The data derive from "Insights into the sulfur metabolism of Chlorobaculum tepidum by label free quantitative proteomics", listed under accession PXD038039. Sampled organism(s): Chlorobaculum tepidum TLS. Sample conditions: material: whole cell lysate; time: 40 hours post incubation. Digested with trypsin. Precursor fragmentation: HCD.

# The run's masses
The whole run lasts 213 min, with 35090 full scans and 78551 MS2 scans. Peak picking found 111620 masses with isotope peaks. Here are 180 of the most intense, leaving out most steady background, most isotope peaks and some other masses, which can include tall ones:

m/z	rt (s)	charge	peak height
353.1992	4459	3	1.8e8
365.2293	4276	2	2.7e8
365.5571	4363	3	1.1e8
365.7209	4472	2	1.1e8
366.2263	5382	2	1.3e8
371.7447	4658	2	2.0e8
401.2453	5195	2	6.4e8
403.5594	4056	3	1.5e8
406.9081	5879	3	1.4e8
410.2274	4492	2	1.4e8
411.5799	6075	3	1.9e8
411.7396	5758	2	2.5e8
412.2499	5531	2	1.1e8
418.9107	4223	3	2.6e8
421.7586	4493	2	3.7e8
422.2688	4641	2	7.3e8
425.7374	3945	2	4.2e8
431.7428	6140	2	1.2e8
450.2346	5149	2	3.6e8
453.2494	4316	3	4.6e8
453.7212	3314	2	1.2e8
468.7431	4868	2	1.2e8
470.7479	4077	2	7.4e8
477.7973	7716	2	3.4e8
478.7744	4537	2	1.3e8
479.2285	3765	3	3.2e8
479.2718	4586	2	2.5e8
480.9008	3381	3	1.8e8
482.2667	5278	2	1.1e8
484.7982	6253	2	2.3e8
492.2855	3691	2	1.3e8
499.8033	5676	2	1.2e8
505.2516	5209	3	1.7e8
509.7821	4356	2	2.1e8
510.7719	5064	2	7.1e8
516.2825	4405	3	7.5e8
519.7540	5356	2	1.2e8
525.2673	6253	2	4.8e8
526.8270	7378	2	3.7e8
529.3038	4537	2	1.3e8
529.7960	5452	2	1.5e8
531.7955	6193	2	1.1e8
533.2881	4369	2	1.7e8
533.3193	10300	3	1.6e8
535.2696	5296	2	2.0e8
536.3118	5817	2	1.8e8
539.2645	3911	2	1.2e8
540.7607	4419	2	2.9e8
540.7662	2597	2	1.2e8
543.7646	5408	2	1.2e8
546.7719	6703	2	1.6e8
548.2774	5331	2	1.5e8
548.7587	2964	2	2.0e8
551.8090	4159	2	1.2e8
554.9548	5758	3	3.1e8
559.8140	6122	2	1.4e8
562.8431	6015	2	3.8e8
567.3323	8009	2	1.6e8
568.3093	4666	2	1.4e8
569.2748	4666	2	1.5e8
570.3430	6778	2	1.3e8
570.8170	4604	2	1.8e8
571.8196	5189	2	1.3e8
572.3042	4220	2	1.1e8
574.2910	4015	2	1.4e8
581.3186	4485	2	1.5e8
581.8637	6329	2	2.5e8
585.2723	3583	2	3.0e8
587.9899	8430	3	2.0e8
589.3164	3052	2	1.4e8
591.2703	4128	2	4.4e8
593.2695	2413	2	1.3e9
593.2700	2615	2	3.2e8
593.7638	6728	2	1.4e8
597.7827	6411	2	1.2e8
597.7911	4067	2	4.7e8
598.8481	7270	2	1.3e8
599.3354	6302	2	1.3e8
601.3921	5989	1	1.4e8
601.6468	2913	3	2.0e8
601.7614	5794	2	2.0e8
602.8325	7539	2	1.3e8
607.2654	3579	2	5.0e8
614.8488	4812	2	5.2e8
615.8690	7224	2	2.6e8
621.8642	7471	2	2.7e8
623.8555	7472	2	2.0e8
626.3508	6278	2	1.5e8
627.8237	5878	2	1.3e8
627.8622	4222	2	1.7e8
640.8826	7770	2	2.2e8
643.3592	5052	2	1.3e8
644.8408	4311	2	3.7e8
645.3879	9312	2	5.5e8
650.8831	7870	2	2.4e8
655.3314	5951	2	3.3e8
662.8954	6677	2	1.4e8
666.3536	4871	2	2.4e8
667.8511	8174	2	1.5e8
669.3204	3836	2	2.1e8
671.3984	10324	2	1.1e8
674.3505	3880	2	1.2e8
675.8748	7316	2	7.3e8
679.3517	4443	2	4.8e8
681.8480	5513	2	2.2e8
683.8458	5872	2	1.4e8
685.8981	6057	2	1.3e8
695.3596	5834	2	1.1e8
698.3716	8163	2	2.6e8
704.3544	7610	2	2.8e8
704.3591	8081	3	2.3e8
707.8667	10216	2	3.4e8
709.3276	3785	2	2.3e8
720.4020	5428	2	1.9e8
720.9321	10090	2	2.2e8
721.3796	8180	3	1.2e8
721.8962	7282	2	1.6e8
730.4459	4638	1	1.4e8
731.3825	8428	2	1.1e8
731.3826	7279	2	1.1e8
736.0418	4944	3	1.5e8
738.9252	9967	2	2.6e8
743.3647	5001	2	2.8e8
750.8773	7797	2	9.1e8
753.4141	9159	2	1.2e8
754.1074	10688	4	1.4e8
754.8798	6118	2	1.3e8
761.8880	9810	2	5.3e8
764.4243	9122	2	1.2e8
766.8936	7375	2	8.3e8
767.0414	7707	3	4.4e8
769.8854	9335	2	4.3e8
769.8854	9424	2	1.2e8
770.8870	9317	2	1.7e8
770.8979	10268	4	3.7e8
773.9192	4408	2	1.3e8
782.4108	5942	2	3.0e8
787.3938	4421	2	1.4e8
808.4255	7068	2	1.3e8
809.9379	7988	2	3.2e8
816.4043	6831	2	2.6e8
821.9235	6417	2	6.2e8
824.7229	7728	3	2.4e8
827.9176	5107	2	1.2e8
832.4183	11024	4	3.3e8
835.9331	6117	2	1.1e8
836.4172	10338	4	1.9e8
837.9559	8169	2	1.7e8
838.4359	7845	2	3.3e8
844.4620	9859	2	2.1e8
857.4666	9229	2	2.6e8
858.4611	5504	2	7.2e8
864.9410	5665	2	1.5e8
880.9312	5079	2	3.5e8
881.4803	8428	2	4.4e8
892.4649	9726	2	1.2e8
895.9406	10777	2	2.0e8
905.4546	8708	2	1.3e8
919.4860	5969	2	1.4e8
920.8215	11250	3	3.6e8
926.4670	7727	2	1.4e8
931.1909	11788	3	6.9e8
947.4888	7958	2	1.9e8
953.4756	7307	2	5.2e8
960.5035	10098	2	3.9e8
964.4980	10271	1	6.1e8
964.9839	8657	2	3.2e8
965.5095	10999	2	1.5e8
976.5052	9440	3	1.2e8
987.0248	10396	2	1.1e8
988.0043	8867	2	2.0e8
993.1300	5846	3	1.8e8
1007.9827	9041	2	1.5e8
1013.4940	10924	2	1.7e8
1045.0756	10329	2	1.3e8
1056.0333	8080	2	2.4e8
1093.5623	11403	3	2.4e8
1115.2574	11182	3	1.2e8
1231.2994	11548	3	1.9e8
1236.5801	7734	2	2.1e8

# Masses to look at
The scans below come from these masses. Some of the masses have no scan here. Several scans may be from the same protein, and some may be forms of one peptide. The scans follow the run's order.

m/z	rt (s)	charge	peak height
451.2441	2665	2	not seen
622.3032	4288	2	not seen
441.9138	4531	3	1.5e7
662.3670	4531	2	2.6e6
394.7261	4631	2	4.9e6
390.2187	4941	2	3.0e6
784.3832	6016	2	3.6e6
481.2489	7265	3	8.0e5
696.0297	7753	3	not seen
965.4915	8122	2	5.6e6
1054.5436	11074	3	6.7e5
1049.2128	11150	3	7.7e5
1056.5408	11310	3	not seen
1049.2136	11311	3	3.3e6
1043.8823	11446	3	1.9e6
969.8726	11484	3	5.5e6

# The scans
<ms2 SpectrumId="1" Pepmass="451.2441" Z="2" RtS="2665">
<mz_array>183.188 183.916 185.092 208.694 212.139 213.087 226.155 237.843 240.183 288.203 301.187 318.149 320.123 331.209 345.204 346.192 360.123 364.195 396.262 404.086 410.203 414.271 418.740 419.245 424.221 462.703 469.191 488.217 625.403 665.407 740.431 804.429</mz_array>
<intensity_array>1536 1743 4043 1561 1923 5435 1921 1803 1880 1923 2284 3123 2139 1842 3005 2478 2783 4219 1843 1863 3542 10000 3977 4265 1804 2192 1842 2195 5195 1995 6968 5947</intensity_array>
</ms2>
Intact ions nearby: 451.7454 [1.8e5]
Marked peaks: 185.092 -> a2 | 213.087 -> b2 | 345.204 -> y6^2 | 360.123 -> b3 | 396.262 -> y4-H2O | 414.271 -> y4 | 419.245 -> p-CH4SO^2 | 424.221 -> b4-CH4SO | 488.217 -> b4 | 625.403 -> y6-CH4SO | 740.431 -> y7-CH4SO | 804.429 -> y7
Leading candidate: PDM(+15.99)KPAVK
Probability correct: 0.98
Other candidates: none close

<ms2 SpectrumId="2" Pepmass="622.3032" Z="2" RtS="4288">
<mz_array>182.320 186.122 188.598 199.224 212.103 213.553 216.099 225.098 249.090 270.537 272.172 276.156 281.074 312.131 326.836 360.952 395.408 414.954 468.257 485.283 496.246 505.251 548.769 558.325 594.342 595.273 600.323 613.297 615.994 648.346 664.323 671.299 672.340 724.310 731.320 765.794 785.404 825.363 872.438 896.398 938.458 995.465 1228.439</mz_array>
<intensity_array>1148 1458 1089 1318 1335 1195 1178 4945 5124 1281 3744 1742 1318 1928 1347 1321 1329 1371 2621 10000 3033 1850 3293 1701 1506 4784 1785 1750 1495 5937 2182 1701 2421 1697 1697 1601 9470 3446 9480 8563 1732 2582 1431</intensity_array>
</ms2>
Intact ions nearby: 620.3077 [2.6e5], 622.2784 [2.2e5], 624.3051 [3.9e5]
Marked peaks: no assignments
Leading candidate: unknown
A peptide near this m/z would explain some peaks: M(+15.99)TVATEFGDEK/2 at m/z 622.28, with 249.090 -> b2 | 276.156 -> y2 | 595.273 -> y5 | 724.310 -> y6 | 825.363 -> y7 | 896.398 -> y8 | 995.465 -> y9

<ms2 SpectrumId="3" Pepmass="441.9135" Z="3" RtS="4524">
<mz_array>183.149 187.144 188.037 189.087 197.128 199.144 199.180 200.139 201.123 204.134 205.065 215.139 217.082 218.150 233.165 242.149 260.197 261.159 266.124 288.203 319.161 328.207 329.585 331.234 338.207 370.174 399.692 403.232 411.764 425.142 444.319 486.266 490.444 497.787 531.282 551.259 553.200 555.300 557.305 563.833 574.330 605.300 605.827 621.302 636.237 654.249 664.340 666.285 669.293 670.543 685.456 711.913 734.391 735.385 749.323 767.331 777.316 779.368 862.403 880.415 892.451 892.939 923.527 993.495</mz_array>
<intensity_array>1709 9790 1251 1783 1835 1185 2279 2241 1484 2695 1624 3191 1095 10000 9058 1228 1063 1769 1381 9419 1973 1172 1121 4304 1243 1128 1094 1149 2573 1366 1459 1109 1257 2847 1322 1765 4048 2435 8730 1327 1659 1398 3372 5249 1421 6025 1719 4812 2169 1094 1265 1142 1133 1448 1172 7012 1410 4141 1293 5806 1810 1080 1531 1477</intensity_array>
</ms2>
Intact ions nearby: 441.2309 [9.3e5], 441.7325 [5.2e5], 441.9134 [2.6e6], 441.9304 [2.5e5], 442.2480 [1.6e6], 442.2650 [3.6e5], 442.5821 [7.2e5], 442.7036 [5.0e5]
Marked peaks: 187.144 -> a2 | 197.128 -> b2-H2O | 200.139 -> y2-H2O | 201.123 -> y2-NH3 | 215.139 -> b2 | 218.150 -> y2 | 331.234 -> y3 | 411.764 -> y7^2 | 425.142 -> int DGDH | 444.319 -> y4 | 497.787 -> y9^2 | 555.300 -> y10^2 | 605.827 -> y11^2 | 685.456 -> y6 | 749.323 -> b7-H2O | 767.331 -> b7 | 862.403 -> b8-H2O | 880.415 -> b8 | 993.495 -> b9
Leading candidate: LTDGDHQIILAK
Probability correct: 0.99
Other candidates: none close

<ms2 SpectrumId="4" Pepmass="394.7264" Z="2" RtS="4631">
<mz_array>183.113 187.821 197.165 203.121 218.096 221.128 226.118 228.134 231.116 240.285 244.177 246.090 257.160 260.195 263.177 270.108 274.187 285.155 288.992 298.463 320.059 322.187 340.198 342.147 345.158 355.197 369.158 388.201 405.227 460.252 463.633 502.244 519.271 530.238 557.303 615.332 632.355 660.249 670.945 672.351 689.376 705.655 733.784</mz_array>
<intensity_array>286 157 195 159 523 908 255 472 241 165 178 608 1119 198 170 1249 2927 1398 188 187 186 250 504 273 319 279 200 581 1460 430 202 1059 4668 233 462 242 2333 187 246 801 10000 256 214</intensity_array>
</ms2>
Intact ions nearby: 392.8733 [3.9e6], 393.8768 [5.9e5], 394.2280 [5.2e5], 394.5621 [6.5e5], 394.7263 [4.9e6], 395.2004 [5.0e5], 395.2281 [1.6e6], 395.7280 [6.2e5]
Marked peaks: 203.121 -> int MV-CO | 218.096 -> int NM-CO | 228.134 -> int LN | 231.116 -> int MV | 246.090 -> int NM | 257.160 -> y2-NH3 | 274.187 -> y2 | 285.155 -> int GLN | 345.158 -> int NMV | 388.201 -> y3-NH3 | 405.227 -> y3 | 502.244 -> y4-NH3 | 519.271 -> y4 | 615.332 -> y5-NH3 | 632.355 -> y5 | 672.351 -> y6-NH3 | 689.376 -> y6
Leading candidate: VGLNMVR
Probability correct: 0.99
Other candidates: none close

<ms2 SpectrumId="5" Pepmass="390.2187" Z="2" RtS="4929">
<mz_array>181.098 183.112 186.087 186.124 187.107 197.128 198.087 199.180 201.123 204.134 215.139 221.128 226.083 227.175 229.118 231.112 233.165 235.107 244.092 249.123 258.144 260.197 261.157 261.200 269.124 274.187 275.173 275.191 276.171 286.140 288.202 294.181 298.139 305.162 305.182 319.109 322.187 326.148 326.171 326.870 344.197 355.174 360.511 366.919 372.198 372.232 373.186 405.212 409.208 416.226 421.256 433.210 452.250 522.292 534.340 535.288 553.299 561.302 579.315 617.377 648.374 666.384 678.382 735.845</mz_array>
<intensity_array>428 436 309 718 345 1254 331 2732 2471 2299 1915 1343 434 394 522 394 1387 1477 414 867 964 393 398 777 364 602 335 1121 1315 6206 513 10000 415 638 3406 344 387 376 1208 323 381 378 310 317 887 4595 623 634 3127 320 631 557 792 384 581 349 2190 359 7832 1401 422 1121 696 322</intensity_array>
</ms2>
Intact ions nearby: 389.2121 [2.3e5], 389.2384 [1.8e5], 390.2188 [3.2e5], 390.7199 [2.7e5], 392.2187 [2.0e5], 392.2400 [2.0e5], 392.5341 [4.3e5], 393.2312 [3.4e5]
Marked peaks: 183.112 -> b2-H2O | 201.123 -> b2 | 258.144 -> b3 | 276.171 -> y2-H2O | 286.140 -> int GID | 294.181 -> y2 | 409.208 -> y3 | 433.210 -> int GIDF | 522.292 -> y4 | 561.302 -> y5-H2O | 579.315 -> y5 | 678.382 -> y6
Leading candidate: TVGIDFK
Probability correct: 0.99
Other candidates: none close

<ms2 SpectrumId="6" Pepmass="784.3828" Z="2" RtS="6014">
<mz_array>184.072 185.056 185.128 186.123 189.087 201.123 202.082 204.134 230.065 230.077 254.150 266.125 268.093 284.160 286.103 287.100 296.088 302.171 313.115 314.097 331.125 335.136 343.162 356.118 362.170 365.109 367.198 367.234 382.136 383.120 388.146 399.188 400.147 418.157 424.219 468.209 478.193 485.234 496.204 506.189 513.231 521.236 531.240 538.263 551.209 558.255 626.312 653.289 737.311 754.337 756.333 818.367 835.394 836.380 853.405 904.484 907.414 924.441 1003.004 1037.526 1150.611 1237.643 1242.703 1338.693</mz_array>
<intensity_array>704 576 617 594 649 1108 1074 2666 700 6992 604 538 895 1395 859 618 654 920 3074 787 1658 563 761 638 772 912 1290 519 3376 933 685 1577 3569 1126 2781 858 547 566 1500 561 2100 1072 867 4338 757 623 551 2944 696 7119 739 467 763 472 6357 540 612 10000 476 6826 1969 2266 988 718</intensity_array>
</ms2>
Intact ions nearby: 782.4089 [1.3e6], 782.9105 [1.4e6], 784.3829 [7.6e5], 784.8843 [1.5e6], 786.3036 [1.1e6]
Marked peaks: 185.128 -> int LA | 186.123 -> y2-H2O | 189.087 -> int TS | 201.123 -> int SL | 202.082 -> a2 | 204.134 -> y2 | 230.077 -> b2 | 284.160 -> int TSL-H2O | 287.100 -> int DNG | 302.171 -> int TSL | 313.115 -> b3-H2O | 314.097 -> b3-NH3 | 331.125 -> b3 | 335.136 -> int NGY | 367.198 -> y3 | 388.146 -> int TDNG | 400.147 -> b4-H2O | 418.157 -> b4 | 424.219 -> y4 | 513.231 -> b5-H2O | 521.236 -> y5-NH3 | 531.240 -> b5 | 538.263 -> y5 | 626.312 -> b6-H2O | 653.289 -> y6 | 737.311 -> y7-NH3 | 754.337 -> y7 | 835.394 -> y8-H2O | 836.380 -> y8-NH3 | 853.405 -> y8 | 907.414 -> y9-NH3 | 924.441 -> y9 | 1037.526 -> y10 | 1150.611 -> y11 | 1237.643 -> y12 | 1338.693 -> y13
Leading candidate: NDTSLLAVTDNGYGK
Probability correct: 0.99
Other candidates: none close

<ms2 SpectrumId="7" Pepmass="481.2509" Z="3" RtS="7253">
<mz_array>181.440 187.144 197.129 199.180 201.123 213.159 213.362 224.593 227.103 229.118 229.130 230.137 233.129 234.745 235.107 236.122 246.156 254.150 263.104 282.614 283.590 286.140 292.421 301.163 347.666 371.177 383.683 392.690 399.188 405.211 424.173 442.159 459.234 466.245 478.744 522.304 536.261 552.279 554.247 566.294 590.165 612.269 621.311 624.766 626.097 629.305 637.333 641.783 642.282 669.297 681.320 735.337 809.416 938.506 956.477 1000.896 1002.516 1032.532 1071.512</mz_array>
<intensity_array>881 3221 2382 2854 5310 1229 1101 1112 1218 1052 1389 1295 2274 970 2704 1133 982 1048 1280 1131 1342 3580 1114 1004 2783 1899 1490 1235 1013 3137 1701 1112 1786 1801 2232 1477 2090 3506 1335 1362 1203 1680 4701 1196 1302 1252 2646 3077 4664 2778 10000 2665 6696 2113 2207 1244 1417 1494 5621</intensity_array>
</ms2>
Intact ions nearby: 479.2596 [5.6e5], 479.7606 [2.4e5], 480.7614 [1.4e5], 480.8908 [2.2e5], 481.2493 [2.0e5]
Against scan 5, this peptide measures about 662.31 Da heavier. Recurring here: scan 5's b2. Shifted by that mass: scan 5's y2 to 956.477 (y7 here), y3 to 1071.512 (y8 here).
Marked peaks: 201.123 -> b2 | 286.140 -> int GID | 405.211 -> y3 | 478.744 -> y7^2 | 536.261 -> y8^2 | 552.279 -> y4 | 621.311 -> y10^2 | 681.320 -> y5 | 809.416 -> y6 | 956.477 -> y7 | 1071.512 -> y8
Leading candidate: TVGIDFKEFTER
Probability correct: 0.99
Other candidates: none close

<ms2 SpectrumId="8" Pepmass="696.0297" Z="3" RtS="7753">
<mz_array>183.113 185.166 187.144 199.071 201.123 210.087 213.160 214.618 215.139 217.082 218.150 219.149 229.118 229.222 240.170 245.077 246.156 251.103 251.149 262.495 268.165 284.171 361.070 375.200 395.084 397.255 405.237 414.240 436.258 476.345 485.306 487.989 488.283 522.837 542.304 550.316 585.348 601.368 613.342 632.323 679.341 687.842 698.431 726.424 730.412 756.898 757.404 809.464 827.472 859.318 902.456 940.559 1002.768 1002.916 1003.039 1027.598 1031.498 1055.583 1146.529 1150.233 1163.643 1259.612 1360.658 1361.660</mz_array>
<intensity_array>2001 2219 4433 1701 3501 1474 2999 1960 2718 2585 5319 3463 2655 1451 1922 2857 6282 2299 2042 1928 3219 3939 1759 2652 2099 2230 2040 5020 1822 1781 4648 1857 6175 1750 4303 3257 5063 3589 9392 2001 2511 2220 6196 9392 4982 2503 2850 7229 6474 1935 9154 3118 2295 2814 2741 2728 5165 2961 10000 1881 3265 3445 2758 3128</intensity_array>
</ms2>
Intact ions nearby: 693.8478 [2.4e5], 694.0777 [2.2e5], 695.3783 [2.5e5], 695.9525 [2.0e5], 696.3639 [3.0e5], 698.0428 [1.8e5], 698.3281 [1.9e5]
Marked peaks: 187.144 -> int IT-CO | 201.123 -> int ID-CO | 215.139 -> int IT | 217.082 -> int DE-CO | 229.118 -> int ID | 245.077 -> int DE | 246.156 -> y2 | 375.200 -> y3 | 405.237 -> b8-H2O^2 | 414.240 -> b8^2 | 488.283 -> y4 | 542.304 -> b5 | 585.348 -> a6 | 601.368 -> y5 | 613.342 -> b6 | 698.431 -> a7 | 726.424 -> b7 | 730.412 -> y6 | 809.464 -> b8-H2O | 827.472 -> b8 | 902.456 -> y8 | 940.559 -> b9 | 1031.498 -> y9 | 1055.583 -> b10 | 1146.529 -> y10 | 1259.612 -> y11 | 1360.658 -> y12 | 1361.660 -> y12 13C
Leading candidate: RTGINAITIDEGDELIEAR
Probability correct: 0.99
Other candidates: none close

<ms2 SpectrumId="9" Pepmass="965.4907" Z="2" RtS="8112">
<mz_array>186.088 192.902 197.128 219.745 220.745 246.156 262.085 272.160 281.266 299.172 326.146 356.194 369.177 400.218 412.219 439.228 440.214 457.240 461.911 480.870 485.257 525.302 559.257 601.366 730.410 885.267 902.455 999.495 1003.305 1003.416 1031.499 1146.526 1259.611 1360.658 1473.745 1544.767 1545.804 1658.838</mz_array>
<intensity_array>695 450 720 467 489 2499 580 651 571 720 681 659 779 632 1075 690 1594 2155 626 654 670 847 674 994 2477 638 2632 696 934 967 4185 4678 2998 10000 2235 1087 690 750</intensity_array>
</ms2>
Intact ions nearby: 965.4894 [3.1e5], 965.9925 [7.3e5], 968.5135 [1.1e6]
Against scan 8, this peptide measures about 156.10 Da lighter. Shared peaks include that scan's y2, y5, y6, y8, y9, y10, y11 and y12. Moved by the same mass: scan 8's b6 to 457.240 (b5 here).
Marked peaks: 186.088 -> int NA | 246.156 -> y2 | 272.160 -> b3 | 299.172 -> int INA | 356.194 -> int GINA | 369.177 -> b4-NH3 | 400.218 -> int NAIT | 439.228 -> b5-H2O | 440.214 -> b5-NH3 | 457.240 -> b5 | 485.257 -> int ELIE | 601.366 -> y5 | 730.410 -> y6 | 902.455 -> y8 | 1031.499 -> y9 | 1146.526 -> y10 | 1259.611 -> y11 | 1360.658 -> y12 | 1473.745 -> y13 | 1544.767 -> y14
Leading candidate: TGINAITIDEGDELIEAR
Probability correct: 0.99
Other candidates: none close

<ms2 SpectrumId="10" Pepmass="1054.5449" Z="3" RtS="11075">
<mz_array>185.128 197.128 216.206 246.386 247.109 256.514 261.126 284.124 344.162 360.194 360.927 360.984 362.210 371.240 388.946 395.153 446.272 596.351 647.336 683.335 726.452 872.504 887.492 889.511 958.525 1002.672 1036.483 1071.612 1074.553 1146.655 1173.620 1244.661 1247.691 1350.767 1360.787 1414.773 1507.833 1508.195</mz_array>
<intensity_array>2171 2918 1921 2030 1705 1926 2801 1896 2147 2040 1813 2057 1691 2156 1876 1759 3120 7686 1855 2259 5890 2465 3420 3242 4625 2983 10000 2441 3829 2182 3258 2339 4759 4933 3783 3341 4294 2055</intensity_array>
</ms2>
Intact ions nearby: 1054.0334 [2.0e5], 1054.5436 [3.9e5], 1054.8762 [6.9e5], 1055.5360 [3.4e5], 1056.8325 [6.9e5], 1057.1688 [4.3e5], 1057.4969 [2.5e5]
Marked peaks: 197.128 -> b2-CH4SO | 261.126 -> b2 | 360.194 -> b3 | 887.492 -> y8 | 958.525 -> y9 | 1071.612 -> y10 | 1074.553 -> y19^2 | 1350.767 -> y13-CH4SO | 1414.773 -> y13
Leading candidate: M(+15.99)IVTINPATGEQLAEYPVM(+15.99)IAGQIDSVLR
Probability correct: 0.90
Other candidates: none close

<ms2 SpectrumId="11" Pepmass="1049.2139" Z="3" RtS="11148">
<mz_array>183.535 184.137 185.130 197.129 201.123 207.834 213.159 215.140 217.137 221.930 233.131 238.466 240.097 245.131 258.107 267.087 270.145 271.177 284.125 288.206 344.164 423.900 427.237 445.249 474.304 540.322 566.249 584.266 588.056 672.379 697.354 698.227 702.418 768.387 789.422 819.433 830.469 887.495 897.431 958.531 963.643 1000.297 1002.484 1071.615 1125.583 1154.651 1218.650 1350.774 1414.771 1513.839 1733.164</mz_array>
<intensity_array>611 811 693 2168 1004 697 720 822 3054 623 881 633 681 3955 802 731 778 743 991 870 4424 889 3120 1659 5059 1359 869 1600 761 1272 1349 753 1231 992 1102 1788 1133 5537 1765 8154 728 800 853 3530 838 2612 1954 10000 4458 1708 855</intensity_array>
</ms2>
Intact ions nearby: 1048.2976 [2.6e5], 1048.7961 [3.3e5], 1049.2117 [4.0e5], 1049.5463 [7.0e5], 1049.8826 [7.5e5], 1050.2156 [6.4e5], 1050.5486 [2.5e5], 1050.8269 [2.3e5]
Against scan 10, the neutral mass is about 15.99 Da lighter. Shared peaks include scan 10's y8, y9, y10 and y13. Shifted by that mass: that scan's b2 to 245.131.
Marked peaks: 185.130 -> int LA | 197.129 -> int PV | 201.123 -> int VT | 213.159 -> int IV | 215.140 -> int TI | 217.137 -> a2 | 240.097 -> int EQ-H2O | 245.131 -> b2 | 258.107 -> int EQ | 270.145 -> int PAT | 271.177 -> y2-NH3 | 288.206 -> y2 | 344.164 -> int PVM(+15.99) | 427.237 -> b4-H2O | 445.249 -> b4 | 474.304 -> y4 | 540.322 -> b5-H2O | 584.266 -> int PATGEQ | 672.379 -> b6 | 702.418 -> y6 | 789.422 -> y14^2 | 830.469 -> y7 | 887.495 -> y8 | 958.531 -> y9 | 1071.615 -> y10 | 1154.651 -> y11-CH4SO | 1218.650 -> y11 | 1350.774 -> y13-CH4SO | 1414.771 -> y13 | 1513.839 -> y14-CH4SO
Leading candidate: MIVTINPATGEQLAEYPVM(+15.99)IAGQIDSVLR
Probability correct: 0.90
Other candidates: none close

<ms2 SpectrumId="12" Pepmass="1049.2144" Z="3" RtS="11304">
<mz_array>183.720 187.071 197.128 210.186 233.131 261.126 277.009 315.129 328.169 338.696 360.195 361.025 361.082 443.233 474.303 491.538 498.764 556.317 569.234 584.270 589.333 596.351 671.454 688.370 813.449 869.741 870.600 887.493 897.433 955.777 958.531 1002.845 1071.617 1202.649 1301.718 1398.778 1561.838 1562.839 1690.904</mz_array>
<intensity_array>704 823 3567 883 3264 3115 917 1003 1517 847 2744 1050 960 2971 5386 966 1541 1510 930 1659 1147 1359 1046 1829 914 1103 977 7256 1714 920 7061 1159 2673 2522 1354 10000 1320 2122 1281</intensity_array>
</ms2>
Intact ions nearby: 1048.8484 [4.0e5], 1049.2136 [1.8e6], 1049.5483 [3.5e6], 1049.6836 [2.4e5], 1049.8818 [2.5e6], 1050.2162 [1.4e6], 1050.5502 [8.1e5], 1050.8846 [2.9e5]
Same precursor as scan 11, but 3 min later. A modification may sit on another residue here, which would move the fragments between the two sites. The peaks in common include scan 11's y4, y8, y9 and y10.
Marked peaks: 187.071 -> int GE | 197.128 -> b2-CH4SO | 233.131 -> a2 | 261.126 -> b2 | 315.129 -> int GEQ | 328.169 -> int PVM | 360.195 -> b3 | 443.233 -> b4-H2O | 474.303 -> y4 | 556.317 -> b5-H2O | 584.270 -> int PATGEQ | 589.333 -> y5 | 688.370 -> b6 | 813.449 -> y7-NH3 | 887.493 -> y8 | 958.531 -> y9 | 1071.617 -> y10 | 1202.649 -> y11 | 1301.718 -> y12 | 1398.778 -> y13 | 1561.838 -> y14 | 1562.839 -> y14 13C
Leading candidate: M(+15.99)IVTINPATGEQLAEYPVMIAGQIDSVLR
Probability correct: 0.90
Other candidates: none close

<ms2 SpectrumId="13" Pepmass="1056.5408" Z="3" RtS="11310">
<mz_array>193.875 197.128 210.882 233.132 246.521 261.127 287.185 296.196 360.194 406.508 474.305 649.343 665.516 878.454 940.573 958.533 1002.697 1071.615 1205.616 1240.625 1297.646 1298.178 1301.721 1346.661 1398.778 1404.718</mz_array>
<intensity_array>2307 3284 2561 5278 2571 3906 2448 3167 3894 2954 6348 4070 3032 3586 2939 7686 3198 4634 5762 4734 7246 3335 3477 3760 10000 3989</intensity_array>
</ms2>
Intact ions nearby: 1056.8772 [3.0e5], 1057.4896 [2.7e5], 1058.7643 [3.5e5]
Marked peaks: 197.128 -> b2-CH4SO | 233.132 -> a2 | 261.127 -> b2 | 296.196 -> b3-CH4SO | 360.194 -> b3 | 474.305 -> y4 | 958.533 -> y9 | 1071.615 -> y10 | 1240.625 -> y23^2 | 1297.646 -> y24^2 | 1301.721 -> y12 | 1398.778 -> y13 | 1404.718 -> y26^2
Leading candidate: M(+15.99)IVTINPATGEQLAEYPVMIAGQIDSVLR plus a sodium ion in place of a proton (+21.982 Da), site not determined
Probability correct: 0.40
Other candidates: none close

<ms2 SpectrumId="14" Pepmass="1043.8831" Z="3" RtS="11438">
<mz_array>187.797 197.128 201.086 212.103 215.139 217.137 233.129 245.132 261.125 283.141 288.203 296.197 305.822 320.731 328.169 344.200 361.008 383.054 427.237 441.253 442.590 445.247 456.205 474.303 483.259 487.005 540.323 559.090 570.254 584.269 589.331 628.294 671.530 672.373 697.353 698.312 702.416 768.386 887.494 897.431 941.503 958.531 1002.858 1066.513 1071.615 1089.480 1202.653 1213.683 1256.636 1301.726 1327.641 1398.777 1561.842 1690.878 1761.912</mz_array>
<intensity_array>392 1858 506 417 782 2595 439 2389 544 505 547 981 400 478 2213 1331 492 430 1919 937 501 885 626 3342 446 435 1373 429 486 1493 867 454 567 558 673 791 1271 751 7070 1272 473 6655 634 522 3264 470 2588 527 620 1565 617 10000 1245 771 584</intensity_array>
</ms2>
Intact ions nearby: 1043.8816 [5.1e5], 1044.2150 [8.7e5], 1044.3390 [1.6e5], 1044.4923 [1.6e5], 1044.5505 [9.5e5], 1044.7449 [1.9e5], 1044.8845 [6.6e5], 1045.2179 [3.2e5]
Compared with scan 11, this peptide measures about 15.99 Da lighter. Recurring here: that scan's b4, b6, y2, y4, y6, y8, y9 and y10. Moved by the same mass: that scan's y11 to 1202.653, y13 to 1398.777.
Marked peaks: 197.128 -> int PV | 201.086 -> int AE | 212.103 -> int NP | 215.139 -> int TI | 217.137 -> a2 | 233.129 -> int YP-CO | 245.132 -> b2 | 261.125 -> int YP | 283.141 -> int NPA | 288.203 -> y2 | 328.169 -> int PVM | 344.200 -> b3 | 427.237 -> b4-H2O | 441.253 -> int PVMI | 445.247 -> b4 | 456.205 -> int PATGE | 474.303 -> y4 | 540.323 -> b5-H2O | 584.269 -> int PATGEQ | 589.331 -> y5 | 672.373 -> b6 | 702.416 -> y6 | 887.494 -> y8 | 958.531 -> y9 | 1071.615 -> y10 | 1202.653 -> y11 | 1301.726 -> y12 | 1398.777 -> y13 | 1561.842 -> y14 | 1690.878 -> y15 | 1761.912 -> y16
Leading candidate: MIVTINPATGEQLAEYPVMIAGQIDSVLR
Probability correct: 0.99
Other candidates: none close

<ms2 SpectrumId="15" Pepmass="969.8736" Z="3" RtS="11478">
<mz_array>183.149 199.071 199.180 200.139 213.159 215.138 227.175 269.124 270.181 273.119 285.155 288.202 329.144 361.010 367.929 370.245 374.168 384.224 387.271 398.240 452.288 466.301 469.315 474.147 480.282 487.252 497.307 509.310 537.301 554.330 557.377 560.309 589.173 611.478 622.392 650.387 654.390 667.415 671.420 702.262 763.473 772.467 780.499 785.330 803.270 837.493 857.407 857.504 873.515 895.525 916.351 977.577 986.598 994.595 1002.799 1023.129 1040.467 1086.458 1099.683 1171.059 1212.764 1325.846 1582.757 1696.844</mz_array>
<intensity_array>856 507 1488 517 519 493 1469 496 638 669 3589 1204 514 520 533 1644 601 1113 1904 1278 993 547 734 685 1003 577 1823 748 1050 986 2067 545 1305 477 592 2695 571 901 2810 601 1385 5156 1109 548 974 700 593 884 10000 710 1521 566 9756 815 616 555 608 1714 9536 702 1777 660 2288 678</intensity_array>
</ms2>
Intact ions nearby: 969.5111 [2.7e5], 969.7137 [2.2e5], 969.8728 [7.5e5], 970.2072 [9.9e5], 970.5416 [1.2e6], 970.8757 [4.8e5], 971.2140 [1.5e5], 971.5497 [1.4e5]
Marked peaks: 199.180 -> int LL-CO | 213.159 -> int LV | 215.138 -> int IT | 227.175 -> int LL | 270.181 -> int LVG | 273.119 -> int TNG | 285.155 -> b3 | 288.202 -> y2 | 329.144 -> int DVN | 370.245 -> y3-NH3 | 374.168 -> int TTNG | 384.224 -> int GNLV | 387.271 -> y3 | 398.240 -> b4 | 469.315 -> a5 | 474.147 -> int NDED | 480.282 -> b5-NH3 | 497.307 -> b5 | 537.301 -> b6-NH3 | 554.330 -> b6 | 557.377 -> y5 | 650.387 -> b7-NH3 | 654.390 -> y6-NH3 | 667.415 -> b7 | 671.420 -> y6 | 763.473 -> b8-NH3 | 772.467 -> y7 | 780.499 -> b8 | 873.515 -> y8 | 895.525 -> b9 | 986.598 -> y9 | 994.595 -> b10 | 1099.683 -> y10 | 1212.764 -> y11 | 1325.846 -> y12 | 1582.757 -> b15
Leading candidate: IGNLVGLLDVNDEDDLIIITTNGIVIR
Probability correct: 0.99
Other candidates: none close

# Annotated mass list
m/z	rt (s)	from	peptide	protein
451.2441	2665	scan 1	PDM(+15.99)KPAVK	Thioesterase domain-containing protein (Q8KAL6)
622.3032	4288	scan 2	not assigned	-
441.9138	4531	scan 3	LTDGDHQIILAK	gyrA
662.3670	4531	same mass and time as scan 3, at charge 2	LTDGDHQIILAK	gyrA
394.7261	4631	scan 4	VGLNMVR	Thioesterase domain-containing protein (Q8KAL6)
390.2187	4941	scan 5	TVGIDFK	Thioesterase domain-containing protein (Q8KAL6)
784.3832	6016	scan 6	NDTSLLAVTDNGYGK	gyrA
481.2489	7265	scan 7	TVGIDFKEFTER	Thioesterase domain-containing protein (Q8KAL6)
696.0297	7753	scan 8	RTGINAITIDEGDELIEAR	gyrA
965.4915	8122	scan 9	TGINAITIDEGDELIEAR	gyrA
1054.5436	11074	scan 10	M(+15.99)IVTINPATGEQLAEYPVM(+15.99)IAGQIDSVLR	Aldehyde dehydrogenase family protein (Q8KC53)
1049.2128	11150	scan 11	MIVTINPATGEQLAEYPVM(+15.99)IAGQIDSVLR	Aldehyde dehydrogenase family protein (Q8KC53)
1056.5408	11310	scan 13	M(+15.99)IVTINPATGEQLAEYPVMIAGQIDSVLR, carrying a sodium ion in place of a proton (+21.982 Da) at an undetermined site (only a guess)	Aldehyde dehydrogenase family protein (Q8KC53), if the peptide is right
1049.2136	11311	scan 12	M(+15.99)IVTINPATGEQLAEYPVMIAGQIDSVLR	Aldehyde dehydrogenase family protein (Q8KC53)
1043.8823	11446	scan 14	MIVTINPATGEQLAEYPVMIAGQIDSVLR	Aldehyde dehydrogenase family protein (Q8KC53)
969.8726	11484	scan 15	IGNLVGLLDVNDEDDLIIITTNGIVIR	gyrA

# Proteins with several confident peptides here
- Scans 1, 4, 5 and 7: 4 peptides of Thioesterase domain-containing protein (CT2140, Q8KAL6). These scans cover residues 44-55, 80-86 and 102-109 of its 137 residues.
- Scans 3, 6, 8, 9 and 15: 5 peptides of DNA gyrase subunit A (gyrA, Q8KG27). These scans cover residues 632-662, 705-719 and 745-771 of its 826 residues.